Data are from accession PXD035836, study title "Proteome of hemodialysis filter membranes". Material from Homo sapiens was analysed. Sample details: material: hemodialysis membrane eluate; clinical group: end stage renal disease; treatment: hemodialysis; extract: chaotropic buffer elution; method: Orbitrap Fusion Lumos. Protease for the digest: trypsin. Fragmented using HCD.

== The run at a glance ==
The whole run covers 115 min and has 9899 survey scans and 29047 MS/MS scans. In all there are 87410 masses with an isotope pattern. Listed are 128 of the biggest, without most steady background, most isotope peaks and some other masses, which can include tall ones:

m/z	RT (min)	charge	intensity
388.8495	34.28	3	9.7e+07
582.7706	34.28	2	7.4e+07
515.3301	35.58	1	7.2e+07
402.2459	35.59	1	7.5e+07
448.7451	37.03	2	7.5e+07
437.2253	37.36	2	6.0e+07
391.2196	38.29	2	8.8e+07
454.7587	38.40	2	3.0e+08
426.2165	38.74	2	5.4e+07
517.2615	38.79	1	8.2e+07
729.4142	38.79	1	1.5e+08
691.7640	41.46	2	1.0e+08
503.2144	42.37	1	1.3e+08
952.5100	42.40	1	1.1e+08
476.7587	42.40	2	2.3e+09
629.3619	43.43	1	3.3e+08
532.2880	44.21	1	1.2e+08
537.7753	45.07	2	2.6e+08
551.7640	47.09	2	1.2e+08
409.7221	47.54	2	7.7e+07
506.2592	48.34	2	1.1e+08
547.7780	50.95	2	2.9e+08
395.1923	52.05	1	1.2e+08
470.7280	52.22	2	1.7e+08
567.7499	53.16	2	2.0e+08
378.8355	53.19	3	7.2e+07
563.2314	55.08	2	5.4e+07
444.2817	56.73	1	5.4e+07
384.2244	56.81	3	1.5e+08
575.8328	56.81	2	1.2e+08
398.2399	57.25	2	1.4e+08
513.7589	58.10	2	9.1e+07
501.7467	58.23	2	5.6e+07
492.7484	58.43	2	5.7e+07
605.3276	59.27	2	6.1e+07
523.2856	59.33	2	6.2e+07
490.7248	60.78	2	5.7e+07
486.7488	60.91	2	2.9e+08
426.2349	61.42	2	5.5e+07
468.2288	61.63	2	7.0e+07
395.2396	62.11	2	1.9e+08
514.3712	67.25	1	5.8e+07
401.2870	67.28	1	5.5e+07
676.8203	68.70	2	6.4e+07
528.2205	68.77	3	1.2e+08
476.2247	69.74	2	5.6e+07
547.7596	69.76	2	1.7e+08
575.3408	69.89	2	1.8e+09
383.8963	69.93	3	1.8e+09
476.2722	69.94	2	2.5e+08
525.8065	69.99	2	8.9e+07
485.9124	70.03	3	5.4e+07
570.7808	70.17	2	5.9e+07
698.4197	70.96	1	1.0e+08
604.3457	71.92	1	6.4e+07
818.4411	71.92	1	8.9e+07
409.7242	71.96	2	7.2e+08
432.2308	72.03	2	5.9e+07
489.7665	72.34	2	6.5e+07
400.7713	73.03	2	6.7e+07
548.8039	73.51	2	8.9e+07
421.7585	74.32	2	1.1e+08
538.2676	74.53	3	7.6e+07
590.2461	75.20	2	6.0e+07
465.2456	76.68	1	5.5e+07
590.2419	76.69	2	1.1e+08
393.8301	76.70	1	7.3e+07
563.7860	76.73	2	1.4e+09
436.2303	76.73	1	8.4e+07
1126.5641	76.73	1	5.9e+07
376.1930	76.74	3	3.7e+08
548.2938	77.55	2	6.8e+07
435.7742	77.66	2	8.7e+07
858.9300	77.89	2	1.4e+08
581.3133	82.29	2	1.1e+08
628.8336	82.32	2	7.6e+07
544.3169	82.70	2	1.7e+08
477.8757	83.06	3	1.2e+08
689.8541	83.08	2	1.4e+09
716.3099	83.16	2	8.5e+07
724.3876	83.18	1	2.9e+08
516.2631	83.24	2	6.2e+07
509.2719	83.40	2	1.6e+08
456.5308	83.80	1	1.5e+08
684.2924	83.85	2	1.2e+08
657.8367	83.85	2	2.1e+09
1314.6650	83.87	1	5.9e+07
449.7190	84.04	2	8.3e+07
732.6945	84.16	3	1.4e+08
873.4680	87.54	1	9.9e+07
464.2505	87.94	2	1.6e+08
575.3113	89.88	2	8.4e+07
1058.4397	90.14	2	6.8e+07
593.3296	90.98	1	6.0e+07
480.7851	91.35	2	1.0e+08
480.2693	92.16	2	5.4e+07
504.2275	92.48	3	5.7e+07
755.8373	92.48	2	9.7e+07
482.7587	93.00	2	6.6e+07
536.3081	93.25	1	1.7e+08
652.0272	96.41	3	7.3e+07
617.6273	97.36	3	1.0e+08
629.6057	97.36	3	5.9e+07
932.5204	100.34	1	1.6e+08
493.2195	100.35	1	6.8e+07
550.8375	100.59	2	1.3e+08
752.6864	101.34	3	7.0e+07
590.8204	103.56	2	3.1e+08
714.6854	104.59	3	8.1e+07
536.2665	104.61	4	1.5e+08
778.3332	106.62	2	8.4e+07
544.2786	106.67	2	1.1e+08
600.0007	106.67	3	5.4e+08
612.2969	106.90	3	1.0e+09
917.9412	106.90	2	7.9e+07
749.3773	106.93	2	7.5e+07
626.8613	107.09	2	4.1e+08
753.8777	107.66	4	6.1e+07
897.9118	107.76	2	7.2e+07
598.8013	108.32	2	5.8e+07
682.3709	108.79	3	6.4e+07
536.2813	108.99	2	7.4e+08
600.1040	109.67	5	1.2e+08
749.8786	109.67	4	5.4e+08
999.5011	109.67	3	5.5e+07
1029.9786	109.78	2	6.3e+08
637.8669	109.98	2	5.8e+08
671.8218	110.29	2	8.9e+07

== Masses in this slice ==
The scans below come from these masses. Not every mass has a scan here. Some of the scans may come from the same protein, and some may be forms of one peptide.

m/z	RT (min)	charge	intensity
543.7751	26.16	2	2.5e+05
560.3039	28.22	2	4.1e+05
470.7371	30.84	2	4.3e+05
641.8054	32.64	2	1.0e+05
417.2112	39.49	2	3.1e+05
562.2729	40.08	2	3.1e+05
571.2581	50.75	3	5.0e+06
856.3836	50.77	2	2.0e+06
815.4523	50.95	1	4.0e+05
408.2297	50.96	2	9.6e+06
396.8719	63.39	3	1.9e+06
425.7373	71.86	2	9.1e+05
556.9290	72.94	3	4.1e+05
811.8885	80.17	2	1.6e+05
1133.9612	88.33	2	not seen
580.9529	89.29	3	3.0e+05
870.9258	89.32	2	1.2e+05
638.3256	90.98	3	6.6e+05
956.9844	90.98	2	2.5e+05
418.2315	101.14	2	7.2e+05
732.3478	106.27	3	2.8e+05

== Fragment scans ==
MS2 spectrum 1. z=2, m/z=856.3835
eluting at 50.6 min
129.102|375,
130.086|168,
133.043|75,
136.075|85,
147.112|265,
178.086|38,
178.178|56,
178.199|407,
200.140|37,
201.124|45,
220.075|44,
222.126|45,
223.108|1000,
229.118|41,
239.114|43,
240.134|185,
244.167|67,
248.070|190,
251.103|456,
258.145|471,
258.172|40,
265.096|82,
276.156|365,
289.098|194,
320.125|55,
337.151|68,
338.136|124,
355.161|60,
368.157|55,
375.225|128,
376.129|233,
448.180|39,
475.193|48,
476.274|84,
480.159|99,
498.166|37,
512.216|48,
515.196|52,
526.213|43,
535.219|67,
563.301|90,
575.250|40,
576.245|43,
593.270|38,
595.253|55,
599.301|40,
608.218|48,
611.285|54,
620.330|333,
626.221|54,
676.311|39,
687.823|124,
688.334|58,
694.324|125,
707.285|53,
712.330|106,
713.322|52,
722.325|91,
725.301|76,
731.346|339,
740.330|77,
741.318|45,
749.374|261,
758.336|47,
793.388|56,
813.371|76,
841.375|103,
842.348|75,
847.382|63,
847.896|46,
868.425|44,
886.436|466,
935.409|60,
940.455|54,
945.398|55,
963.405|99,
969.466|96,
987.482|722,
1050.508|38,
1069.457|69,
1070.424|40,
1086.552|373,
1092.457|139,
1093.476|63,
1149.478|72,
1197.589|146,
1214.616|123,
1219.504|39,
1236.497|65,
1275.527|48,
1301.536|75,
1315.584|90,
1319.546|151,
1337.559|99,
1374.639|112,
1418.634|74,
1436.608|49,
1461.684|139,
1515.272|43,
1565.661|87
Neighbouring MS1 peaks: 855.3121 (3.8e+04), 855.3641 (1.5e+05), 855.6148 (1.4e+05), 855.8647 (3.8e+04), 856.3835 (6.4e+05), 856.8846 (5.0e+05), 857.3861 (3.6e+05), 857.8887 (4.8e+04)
Best candidate: SYSC[+57.0215]QVTHEGSTVEK
Match confidence: very high
From: Immunoglobulin lambda-1 light chain (P0DOX8) (or a close relative)
What each peak is:
129.10,y1-H2O
130.09,y1-NH3
133.04,C(cam) immonium
136.08,Y immonium
147.11,y1
201.12,int. VT
220.08,int. SC[+57.0215]-CO
223.11,a2
229.12,int. VE
239.11,int. TH
248.07,int. SC[+57.0215]
251.10,b2
258.15,y2-H2O
276.16,y2
289.10,int. C[+57.0215]Q
320.13,b3-H2O
338.14,b3
368.16,int. THE
375.23,y3
376.13,int. SC[+57.0215]Q
476.27,y4
480.16,b4-H2O
498.17,b4
563.30,y5
599.30,y11-NH3++
608.22,b5-H2O
620.33,y6
626.22,b5
687.82,y12++
707.29,b6-H2O
722.33,y13-H2O++
725.30,b6
731.35,y13++
749.37,y7
847.38,precursor-H2O++
868.43,y8-H2O
886.44,y8
935.41,a8
945.40,b8-H2O
963.41,b8
969.47,y9-H2O
987.48,y9
1086.55,y10
1092.46,b9
1149.48,b10
1197.59,y11-NH3
1214.62,y11
1236.50,b11
1319.55,b12-H2O
1337.56,b12
1374.64,y12
1418.63,b13-H2O
1436.61,b13
1461.68,y13
1565.66,b14

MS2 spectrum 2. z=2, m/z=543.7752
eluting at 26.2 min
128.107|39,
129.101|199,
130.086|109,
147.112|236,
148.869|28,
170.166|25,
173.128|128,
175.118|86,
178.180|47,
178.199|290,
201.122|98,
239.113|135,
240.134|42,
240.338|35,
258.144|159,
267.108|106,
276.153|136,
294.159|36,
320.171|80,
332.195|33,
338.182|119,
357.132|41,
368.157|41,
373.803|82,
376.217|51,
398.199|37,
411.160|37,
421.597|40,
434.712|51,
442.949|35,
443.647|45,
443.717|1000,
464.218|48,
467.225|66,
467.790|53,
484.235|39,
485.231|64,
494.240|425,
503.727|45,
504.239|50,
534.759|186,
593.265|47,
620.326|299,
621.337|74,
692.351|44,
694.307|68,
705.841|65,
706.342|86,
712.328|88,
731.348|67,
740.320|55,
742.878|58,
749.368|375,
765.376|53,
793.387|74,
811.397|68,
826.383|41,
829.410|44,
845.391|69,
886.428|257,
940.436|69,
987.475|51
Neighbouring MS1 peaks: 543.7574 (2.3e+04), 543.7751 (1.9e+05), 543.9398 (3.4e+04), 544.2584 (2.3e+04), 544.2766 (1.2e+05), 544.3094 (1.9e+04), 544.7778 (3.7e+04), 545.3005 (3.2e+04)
Compared with scan 1, this peptide measures about 625.22 Da lighter. Shared peaks include scan 1's y1, y2, y6, y7, y8 and y9. Shifted by that mass: scan 1's b8 to 338.18 (b3 here), b12 to 712.33 (b7 here), b13 to 811.40 (b8 here), b14 to 940.44 (b9 here).
Best candidate: VTHEGSTVEK
Match confidence: very high
From: Immunoglobulin lambda-1 light chain (P0DOX8) (or a close relative)
What each peak is:
129.10,y1-H2O
130.09,y1-NH3
147.11,y1
173.13,a2
201.12,b2
239.11,int. TH
258.14,y2-H2O
267.11,int. HE
276.15,y2
320.17,b3-H2O
338.18,b3
368.16,int. THE
411.16,int. HEGS
434.71,y8-H2O++
443.72,y8++
467.23,b4
485.23,y9-H2O++
494.24,y9++
593.27,b6-H2O
620.33,y6
712.33,b7
749.37,y7
793.39,b8-H2O
811.40,b8
886.43,y8
940.44,b9
987.48,y9

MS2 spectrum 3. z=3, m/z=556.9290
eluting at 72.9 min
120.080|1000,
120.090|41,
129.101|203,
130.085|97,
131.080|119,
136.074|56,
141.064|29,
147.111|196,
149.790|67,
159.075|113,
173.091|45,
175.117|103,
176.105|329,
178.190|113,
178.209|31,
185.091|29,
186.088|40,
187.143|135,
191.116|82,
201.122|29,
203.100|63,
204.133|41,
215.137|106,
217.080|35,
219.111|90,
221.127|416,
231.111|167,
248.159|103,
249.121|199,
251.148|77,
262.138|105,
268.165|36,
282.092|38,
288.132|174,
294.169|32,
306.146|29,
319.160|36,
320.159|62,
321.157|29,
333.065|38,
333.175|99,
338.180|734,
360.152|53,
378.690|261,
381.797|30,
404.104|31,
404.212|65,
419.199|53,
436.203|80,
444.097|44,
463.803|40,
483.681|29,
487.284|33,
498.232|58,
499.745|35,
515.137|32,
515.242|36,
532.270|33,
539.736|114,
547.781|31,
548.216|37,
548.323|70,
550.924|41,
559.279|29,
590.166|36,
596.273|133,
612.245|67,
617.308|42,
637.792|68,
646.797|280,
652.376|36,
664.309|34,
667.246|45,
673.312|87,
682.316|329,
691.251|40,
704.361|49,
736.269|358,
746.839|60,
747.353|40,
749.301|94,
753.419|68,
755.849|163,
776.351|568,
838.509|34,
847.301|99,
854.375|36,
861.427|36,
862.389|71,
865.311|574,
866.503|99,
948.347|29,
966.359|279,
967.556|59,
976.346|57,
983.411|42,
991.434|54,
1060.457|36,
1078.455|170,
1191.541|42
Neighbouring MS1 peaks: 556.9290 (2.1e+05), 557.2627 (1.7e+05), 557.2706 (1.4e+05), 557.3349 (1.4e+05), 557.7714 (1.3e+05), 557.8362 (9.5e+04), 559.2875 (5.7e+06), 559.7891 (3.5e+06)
Best candidate: no reliable match

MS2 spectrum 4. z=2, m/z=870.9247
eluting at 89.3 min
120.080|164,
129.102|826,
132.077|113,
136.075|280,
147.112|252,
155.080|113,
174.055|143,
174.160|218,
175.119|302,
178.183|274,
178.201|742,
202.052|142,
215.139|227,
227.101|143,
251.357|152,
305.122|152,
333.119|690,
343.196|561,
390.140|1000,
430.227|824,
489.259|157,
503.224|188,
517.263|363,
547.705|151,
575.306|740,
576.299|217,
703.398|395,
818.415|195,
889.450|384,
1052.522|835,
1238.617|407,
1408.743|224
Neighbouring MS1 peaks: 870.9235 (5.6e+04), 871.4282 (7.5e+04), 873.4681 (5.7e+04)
Best candidate: NW[+31.9898]GLSVYADKPETTK
Match confidence: high
From: Alpha-1-acid glycoprotein 1 (ORM1, P02763)
What each peak is:
129.10,y1-H2O
136.08,Y immonium
147.11,y1
227.10,int. PE
305.12,a2
333.12,b2
390.14,b3
503.22,b4
575.31,y5
576.30,y10++
703.40,y6
818.42,y7
889.45,y8
1052.52,y9
1238.62,y11
1408.74,y13

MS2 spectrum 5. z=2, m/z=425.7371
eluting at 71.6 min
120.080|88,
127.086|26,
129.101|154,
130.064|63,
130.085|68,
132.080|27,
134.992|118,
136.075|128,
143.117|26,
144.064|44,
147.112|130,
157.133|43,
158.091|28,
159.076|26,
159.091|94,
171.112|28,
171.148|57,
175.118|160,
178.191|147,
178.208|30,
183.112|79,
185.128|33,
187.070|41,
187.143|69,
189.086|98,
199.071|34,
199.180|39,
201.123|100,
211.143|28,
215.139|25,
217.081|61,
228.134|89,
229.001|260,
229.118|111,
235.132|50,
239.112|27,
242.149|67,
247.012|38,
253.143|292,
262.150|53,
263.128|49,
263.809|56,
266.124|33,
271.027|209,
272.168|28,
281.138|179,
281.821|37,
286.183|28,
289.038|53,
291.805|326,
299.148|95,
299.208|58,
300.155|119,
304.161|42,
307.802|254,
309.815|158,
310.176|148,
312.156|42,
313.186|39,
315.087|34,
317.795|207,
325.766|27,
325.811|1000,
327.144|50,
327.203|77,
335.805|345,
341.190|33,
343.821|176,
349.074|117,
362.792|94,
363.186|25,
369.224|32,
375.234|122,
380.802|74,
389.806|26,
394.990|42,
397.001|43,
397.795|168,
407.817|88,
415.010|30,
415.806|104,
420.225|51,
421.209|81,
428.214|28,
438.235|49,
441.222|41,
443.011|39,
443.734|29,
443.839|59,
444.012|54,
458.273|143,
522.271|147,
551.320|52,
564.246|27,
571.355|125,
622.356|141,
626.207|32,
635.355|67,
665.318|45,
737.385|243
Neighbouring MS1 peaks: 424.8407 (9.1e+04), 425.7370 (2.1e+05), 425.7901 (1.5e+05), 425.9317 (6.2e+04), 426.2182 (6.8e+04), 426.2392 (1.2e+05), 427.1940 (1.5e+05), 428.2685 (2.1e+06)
Best candidate: LGEIQYK
Match confidence: high
From: Teneurin-1 (TENM1, Q9UKZ4)
What each peak is:
129.10,y1-H2O
130.09,y1-NH3
136.08,Y immonium
143.12,a2
147.11,y1
171.11,b2
300.16,b3
310.18,y2
420.23,y3-H2O
421.21,y3-NH3
438.24,y3
551.32,y4
737.39,y6

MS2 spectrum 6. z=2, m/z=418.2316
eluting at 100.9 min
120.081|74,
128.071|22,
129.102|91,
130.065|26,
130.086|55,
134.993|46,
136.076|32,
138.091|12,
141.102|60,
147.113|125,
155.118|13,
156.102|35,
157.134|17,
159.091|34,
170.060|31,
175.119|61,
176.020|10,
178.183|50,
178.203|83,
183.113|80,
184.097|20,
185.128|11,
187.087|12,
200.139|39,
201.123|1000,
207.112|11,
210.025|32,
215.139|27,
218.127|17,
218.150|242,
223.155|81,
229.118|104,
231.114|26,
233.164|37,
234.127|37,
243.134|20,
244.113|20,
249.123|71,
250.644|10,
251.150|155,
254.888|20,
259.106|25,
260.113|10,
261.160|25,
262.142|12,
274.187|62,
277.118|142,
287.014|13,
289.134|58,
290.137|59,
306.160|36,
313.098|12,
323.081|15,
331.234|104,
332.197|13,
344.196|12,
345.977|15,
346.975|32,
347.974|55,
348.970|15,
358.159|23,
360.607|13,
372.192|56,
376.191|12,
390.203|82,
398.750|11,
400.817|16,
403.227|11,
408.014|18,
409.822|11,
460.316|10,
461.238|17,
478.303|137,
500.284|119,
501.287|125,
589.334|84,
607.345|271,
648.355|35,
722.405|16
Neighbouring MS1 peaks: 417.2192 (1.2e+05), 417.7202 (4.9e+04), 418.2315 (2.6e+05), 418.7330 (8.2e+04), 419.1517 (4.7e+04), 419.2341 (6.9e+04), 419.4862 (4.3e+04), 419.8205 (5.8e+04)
Best candidate: DLEFLAK
Match confidence: very high
From: Transitional endoplasmic reticulum ATPase (VCP, P55072)
What each peak is:
120.08,F immonium
129.10,y1-H2O
130.09,y1-NH3
147.11,y1
157.13,int. LA-CO
185.13,int. LA
200.14,y2-H2O
201.12,a2
215.14,int. LE-CO
218.15,y2
229.12,b2
233.16,int. FL-CO
243.13,int. LE
249.12,int. EF-CO
259.11,int. EF-H2O
261.16,int. FL
277.12,int. EF
331.23,y3
332.20,int. FLA
358.16,b3
372.19,int. LEF-H2O
390.20,int. LEF
461.24,int. EFLA
478.30,y4
589.33,y5-H2O
607.35,y5

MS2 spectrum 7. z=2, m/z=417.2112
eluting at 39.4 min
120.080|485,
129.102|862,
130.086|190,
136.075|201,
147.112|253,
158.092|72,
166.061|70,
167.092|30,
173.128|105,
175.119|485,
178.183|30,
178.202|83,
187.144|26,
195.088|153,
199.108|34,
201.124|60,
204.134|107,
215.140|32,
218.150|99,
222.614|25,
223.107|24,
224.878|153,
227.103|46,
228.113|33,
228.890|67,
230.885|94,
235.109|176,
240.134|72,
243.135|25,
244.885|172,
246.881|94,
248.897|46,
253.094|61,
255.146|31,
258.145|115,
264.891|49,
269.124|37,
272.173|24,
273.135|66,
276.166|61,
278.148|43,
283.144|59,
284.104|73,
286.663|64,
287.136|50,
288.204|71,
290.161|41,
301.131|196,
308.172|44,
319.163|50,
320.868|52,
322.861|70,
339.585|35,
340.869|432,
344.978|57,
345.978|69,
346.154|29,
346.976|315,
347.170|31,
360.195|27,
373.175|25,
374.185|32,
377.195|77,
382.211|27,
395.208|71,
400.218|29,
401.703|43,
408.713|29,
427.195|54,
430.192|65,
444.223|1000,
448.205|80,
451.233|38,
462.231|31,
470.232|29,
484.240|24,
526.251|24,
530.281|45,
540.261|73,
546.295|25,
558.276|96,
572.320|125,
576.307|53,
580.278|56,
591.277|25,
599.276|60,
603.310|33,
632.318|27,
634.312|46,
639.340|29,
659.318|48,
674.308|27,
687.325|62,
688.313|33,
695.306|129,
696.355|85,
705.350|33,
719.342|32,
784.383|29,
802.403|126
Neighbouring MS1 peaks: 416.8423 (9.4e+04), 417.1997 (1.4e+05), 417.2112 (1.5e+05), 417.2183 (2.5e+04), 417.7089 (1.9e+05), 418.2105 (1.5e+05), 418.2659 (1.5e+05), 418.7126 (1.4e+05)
Best candidate: HGLSYEK
Match confidence: very high
From: Coagulation factor V (F5, P12259)
What each peak is:
129.10,y1-H2O
130.09,y1-NH3
136.08,Y immonium
147.11,y1
167.09,a2
195.09,b2
258.15,y2-H2O
290.16,b3-H2O
308.17,b3
377.20,b4-H2O
395.21,b4
526.25,y4
540.26,b5-H2O
558.28,b5
639.34,y5
696.36,y6

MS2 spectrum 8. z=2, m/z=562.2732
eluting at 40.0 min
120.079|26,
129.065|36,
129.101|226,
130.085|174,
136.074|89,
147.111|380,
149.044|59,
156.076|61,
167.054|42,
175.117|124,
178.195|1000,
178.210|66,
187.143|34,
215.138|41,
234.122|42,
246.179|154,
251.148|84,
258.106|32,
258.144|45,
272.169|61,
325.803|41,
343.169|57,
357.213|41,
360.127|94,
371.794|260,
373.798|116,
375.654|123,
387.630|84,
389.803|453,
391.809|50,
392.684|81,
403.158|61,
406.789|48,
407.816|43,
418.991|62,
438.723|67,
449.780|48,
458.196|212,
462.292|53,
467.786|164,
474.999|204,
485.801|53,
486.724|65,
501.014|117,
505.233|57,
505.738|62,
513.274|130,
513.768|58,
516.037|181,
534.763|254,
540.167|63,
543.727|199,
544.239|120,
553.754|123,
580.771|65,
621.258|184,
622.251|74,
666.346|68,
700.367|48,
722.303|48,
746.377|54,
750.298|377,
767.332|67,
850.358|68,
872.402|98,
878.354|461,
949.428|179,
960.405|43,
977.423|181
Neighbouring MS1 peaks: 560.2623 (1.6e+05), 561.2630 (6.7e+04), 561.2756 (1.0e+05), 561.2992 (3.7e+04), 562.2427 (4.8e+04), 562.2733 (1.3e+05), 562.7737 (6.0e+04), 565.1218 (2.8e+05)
Best candidate: RADDYEQVK
Match confidence: very high
From: V-type proton ATPase subunit d 1 (ATP6V0D1, P61421)
What each peak is:
129.10,y1-H2O
130.09,y1-NH3
136.07,Y immonium
147.11,y1
246.18,y2
343.17,b3
357.21,y3-NH3
375.65,b6++
458.20,b4
553.75,precursor-NH3++
621.26,b5
666.35,y5
722.30,a6
750.30,b6
850.36,a7
878.35,b7
949.43,a8
960.41,b8-NH3
977.42,b8

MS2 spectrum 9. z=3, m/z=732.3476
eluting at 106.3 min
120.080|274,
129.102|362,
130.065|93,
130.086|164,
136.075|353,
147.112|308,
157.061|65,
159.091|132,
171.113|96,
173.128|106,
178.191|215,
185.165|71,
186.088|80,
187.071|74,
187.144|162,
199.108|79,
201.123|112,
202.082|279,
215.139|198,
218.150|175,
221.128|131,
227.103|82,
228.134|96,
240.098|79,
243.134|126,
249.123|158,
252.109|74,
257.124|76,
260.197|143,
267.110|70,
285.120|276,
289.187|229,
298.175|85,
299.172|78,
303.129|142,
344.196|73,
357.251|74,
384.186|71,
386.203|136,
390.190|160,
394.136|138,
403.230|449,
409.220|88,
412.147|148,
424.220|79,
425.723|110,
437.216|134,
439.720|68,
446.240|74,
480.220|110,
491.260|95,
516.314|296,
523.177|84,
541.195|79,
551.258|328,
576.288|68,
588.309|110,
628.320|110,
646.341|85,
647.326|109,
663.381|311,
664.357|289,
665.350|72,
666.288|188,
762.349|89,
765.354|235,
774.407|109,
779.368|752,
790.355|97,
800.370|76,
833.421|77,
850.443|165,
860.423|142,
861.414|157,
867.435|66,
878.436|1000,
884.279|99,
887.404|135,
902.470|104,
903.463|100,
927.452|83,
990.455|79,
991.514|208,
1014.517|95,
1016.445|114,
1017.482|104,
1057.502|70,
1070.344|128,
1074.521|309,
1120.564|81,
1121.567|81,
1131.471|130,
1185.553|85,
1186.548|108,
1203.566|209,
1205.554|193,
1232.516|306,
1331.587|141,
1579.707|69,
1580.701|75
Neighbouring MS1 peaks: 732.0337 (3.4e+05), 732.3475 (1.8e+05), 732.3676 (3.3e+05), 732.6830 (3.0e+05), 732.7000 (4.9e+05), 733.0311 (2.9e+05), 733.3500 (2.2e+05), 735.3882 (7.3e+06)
Best candidate: SNTVTITFVTDESGDHTGWK
Match confidence: very high
From: Mannan-binding lectin serine protease 2 (MASP2, O00187)
What each peak is:
120.08,F immonium
129.10,y1-H2O
130.09,y1-NH3
147.11,y1
159.09,W immonium
202.08,b2
285.12,b3-H2O
303.13,b3
384.19,b4-H2O
491.26,y4
628.32,y5
790.36,y14++
800.37,y7
887.40,y8
1016.45,y9
1131.47,y10
1232.52,y11
1331.59,y12
1579.71,y14
1580.70,y14 13C

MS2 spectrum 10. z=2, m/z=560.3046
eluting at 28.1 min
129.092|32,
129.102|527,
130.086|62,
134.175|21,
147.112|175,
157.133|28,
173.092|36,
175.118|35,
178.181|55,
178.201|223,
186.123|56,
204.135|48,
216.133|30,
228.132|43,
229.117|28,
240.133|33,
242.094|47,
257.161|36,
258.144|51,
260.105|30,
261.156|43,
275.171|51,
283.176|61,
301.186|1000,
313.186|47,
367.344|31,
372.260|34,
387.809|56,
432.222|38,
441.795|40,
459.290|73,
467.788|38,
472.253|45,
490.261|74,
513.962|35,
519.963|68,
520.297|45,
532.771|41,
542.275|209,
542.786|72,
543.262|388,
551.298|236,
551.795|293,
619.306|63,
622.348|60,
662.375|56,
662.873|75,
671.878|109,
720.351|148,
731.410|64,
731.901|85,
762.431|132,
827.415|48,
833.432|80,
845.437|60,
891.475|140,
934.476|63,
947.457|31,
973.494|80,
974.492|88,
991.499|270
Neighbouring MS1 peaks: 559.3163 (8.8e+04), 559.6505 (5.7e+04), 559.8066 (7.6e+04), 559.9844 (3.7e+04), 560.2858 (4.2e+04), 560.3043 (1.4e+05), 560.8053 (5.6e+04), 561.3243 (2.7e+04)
Best candidate: KGTLTEGGTQK
Match confidence: very high
From: Coagulation factor V (F5, P12259)
What each peak is:
129.10,y1-H2O
130.09,y1-NH3
147.11,y1
186.12,b2
257.16,y2-H2O
258.14,y2-NH3
275.17,y2
472.25,y5-H2O
490.26,y5
551.30,precursor-H2O++
551.80,precursor-NH3++
619.31,y6
720.35,y7
827.42,b9-H2O
833.43,y8
845.44,b9
934.48,y9
973.49,b10
974.49,b10 13C
991.50,y10

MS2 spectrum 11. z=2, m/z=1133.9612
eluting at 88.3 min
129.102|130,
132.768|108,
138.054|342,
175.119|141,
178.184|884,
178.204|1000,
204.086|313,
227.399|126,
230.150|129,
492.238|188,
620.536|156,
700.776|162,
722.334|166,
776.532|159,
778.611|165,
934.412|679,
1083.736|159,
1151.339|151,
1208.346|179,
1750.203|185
Best candidate: unassigned

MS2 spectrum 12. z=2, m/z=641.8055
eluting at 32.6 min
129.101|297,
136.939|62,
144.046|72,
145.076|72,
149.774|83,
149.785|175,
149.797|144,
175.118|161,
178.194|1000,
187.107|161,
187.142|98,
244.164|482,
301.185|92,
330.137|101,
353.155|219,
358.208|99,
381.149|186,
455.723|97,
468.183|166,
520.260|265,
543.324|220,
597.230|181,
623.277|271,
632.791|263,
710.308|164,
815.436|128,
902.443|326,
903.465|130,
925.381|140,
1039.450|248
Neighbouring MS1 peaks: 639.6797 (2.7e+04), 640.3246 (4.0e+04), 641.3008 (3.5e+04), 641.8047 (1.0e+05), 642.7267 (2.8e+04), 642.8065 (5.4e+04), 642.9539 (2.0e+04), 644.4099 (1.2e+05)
Best candidate: AGDHSELSQNPK
Match confidence: very high
From: CMRF35-like molecule 8 (CD300A, Q9UGN4)
What each peak is:
129.10,y1-H2O
244.16,y2
353.16,a4
358.21,y3
381.15,b4
468.18,b5
520.26,y9++
597.23,b6
632.79,precursor-H2O++
710.31,b7
815.44,y7
902.44,y8
1039.45,b10

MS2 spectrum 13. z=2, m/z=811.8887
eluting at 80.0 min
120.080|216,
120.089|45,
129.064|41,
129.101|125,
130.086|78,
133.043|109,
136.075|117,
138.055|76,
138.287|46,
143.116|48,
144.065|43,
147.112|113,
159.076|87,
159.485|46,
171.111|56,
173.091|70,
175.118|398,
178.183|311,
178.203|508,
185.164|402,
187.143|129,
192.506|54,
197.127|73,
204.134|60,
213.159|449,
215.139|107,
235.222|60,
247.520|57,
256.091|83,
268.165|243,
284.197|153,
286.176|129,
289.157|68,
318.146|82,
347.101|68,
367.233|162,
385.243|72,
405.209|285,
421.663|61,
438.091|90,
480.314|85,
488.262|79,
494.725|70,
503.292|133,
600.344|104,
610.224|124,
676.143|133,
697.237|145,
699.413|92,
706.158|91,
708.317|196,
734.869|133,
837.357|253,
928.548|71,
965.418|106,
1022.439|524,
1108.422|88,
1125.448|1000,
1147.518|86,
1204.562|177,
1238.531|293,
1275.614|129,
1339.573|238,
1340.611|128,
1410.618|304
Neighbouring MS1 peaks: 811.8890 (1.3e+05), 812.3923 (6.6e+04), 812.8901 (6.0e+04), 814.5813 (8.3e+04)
Best candidate: VLATLCGQESTDTER
Match confidence: very high
From: Mannan-binding lectin serine protease 2 (MASP2, O00187)
What each peak is:
173.09,int. AT
175.12,y1
185.16,a2
187.14,int. TL-CO
197.13,int. TL-H2O
213.16,b2
215.14,int. TL
268.17,int. LAT-H2O
284.20,b3
286.18,int. LAT
318.15,int. TLC
367.23,b4-H2O
385.24,b4
405.21,y3
480.31,b5-H2O
708.32,y6
837.36,y7
965.42,y8
1022.44,y9
1108.42,y10-NH3
1125.45,y10
1238.53,y11
1339.57,y12
1410.62,y13

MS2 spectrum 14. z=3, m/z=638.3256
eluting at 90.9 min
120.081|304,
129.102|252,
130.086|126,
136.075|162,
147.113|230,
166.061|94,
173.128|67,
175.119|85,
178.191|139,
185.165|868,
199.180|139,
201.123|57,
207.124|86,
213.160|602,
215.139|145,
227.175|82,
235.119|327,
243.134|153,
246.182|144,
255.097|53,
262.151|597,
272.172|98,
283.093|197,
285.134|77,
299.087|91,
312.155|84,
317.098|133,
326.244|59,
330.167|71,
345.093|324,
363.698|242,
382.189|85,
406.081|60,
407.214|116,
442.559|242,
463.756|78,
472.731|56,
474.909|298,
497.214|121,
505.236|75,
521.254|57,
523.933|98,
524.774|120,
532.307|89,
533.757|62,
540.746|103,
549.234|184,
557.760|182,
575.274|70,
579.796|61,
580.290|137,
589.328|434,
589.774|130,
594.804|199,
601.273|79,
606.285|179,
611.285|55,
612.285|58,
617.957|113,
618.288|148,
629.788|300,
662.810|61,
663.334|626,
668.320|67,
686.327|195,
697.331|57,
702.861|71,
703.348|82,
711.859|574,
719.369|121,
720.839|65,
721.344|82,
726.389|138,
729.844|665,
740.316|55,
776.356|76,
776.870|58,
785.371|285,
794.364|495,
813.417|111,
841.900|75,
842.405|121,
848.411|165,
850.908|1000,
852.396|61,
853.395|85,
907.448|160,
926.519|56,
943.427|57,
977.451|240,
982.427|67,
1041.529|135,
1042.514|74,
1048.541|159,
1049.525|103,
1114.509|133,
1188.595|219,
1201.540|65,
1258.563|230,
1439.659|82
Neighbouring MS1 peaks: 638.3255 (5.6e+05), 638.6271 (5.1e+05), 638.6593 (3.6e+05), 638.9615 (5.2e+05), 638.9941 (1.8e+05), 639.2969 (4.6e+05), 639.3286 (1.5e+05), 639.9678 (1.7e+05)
Best candidate: VLLESIGSHEELTQDSR
Match confidence: very high
From: Receptor-type tyrosine-protein phosphatase eta (PTPRJ, Q12913)
What each peak is:
173.13,int. SI-CO
175.12,y1
185.17,a2
199.18,int. LL-CO
201.12,int. SI
213.16,b2
215.14,int. LT
227.18,int. LL
243.13,int. LE
262.15,y2
312.16,int. LES-H2O
326.24,b3
330.17,int. LES
505.24,y4
557.76,y9++
601.27,y10++
606.29,y5
629.79,y11++
686.33,y12++
719.37,y6
720.84,y13-H2O++
721.34,y13-H2O++ 13C
729.84,y13++
794.36,y14++
841.90,y15-H2O++
842.41,y15-H2O++ 13C
848.41,y7
850.91,y15++
907.45,y16++
977.45,y8
1114.51,y9
1201.54,y10
1258.56,y11

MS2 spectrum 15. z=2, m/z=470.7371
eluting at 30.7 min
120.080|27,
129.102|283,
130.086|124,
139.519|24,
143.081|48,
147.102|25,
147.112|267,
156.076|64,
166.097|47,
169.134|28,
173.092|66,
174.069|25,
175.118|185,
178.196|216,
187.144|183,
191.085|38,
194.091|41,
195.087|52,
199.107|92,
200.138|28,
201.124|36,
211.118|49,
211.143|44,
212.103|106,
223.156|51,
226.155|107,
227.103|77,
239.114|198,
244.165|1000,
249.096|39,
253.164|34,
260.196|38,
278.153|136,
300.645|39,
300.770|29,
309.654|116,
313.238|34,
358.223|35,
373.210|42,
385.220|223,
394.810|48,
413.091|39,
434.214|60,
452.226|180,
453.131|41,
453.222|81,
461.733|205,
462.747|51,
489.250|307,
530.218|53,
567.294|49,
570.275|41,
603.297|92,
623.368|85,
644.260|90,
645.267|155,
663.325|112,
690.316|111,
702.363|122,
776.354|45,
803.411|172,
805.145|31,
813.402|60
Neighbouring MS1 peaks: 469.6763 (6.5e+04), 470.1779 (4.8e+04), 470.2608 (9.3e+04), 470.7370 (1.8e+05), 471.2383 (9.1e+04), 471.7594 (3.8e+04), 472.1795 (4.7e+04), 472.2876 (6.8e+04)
Best candidate: HTVNPNMK
Match confidence: very high
From: Coagulation factor V (F5, P12259)
What each peak is:
129.10,y1-H2O
130.09,y1-NH3
147.11,y1
211.12,a2
239.11,b2
278.15,y2
434.21,b4-H2O
452.23,b4
461.73,precursor-H2O++
489.25,y4
603.30,y5
663.33,b6
702.36,y6
776.35,b7-H2O
803.41,y7

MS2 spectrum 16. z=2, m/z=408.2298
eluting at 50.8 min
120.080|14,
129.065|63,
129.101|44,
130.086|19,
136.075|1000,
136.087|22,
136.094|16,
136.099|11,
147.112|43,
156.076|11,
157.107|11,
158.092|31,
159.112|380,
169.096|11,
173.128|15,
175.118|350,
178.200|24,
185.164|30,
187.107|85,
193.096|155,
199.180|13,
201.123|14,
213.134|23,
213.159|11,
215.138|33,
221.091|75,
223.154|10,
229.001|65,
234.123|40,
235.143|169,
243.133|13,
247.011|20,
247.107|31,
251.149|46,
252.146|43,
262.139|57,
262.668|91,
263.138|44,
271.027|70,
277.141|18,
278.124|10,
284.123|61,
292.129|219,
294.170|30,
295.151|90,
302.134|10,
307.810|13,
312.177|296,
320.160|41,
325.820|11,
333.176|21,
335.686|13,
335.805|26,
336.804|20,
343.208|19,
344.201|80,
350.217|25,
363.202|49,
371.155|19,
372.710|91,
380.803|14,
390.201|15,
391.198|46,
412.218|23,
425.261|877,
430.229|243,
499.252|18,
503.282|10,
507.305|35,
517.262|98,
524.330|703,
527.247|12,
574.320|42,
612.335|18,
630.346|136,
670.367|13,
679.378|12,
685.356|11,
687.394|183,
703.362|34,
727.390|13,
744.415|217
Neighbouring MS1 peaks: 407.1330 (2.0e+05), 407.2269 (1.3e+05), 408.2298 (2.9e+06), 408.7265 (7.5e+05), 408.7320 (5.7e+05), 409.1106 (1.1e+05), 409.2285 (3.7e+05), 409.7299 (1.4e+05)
Best candidate: AGYVLHR
Match confidence: very high
From: Mannan-binding lectin serine protease 2 (MASP2, O00187)
What each peak is:
129.07,b2
136.08,Y immonium
157.11,y1-H2O
158.09,y1-NH3
175.12,y1
185.16,int. VL-CO
193.10,int. GY-CO
213.16,int. VL
221.09,int. GY
223.15,int. LH-CO
235.14,int. YV-CO
251.15,int. LH
262.67,y4++
263.14,int. YV
292.13,b3
294.17,y2-H2O
295.15,y2-NH3
312.18,y2
320.16,int. GYV
335.69,y5-NH3++
344.20,y5++
350.22,int. VLH
363.20,a4
372.71,y6++
391.20,b4
425.26,y3
507.31,y4-NH3
524.33,y4
670.37,y5-NH3
687.39,y5
727.39,y6-NH3
744.42,y6

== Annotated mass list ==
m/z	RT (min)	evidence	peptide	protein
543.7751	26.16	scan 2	VTHEGSTVEK	Immunoglobulin lambda-1 light chain (P0DOX8) (or a close relative)
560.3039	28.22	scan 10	KGTLTEGGTQK	F5
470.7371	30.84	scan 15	HTVNPNMK	F5
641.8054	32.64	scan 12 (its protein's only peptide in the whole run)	AGDHSELSQNPK	CD300A (rests on one peptide)
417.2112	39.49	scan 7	HGLSYEK	F5
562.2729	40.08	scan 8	RADDYEQVK	ATP6V0D1
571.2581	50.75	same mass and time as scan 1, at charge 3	SYSC[+57.0215]QVTHEGSTVEK	Immunoglobulin lambda-1 light chain (P0DOX8) (or a close relative)
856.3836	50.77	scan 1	SYSC[+57.0215]QVTHEGSTVEK	Immunoglobulin lambda-1 light chain (P0DOX8) (or a close relative)
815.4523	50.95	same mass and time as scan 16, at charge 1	AGYVLHR	MASP2
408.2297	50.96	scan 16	AGYVLHR	MASP2
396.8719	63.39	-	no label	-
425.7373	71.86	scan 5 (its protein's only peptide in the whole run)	LGEIQYK	TENM1 (rests on one peptide)
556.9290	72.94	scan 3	no label	-
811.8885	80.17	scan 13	VLATLCGQESTDTER	MASP2
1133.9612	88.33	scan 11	no label	-
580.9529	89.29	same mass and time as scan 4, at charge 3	NW[+31.9898]GLSVYADKPETTK	ORM1
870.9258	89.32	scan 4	NW[+31.9898]GLSVYADKPETTK	ORM1
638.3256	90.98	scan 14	VLLESIGSHEELTQDSR	PTPRJ
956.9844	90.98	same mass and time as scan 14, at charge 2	VLLESIGSHEELTQDSR	PTPRJ
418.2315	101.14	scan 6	DLEFLAK	VCP
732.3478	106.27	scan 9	SNTVTITFVTDESGDHTGWK	MASP2

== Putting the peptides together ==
- Scans 1 and 2: 2 peptides of Immunoglobulin lambda-1 light chain (P0DOX8). These scans cover residues 194-208 of its 216 residues. Each could also come from a close relative.
- Scans 7, 10 and 15: 3 peptides of Coagulation factor V (F5, P12259). These scans cover residues 195-205, 407-414 and 1673-1679 of its 2224 residues.
- Scans 9, 13 and 16: 3 peptides of Mannan-binding lectin serine protease 2 (MASP2, O00187). These scans cover residues 85-99, 169-175 and 271-290 of its 686 residues.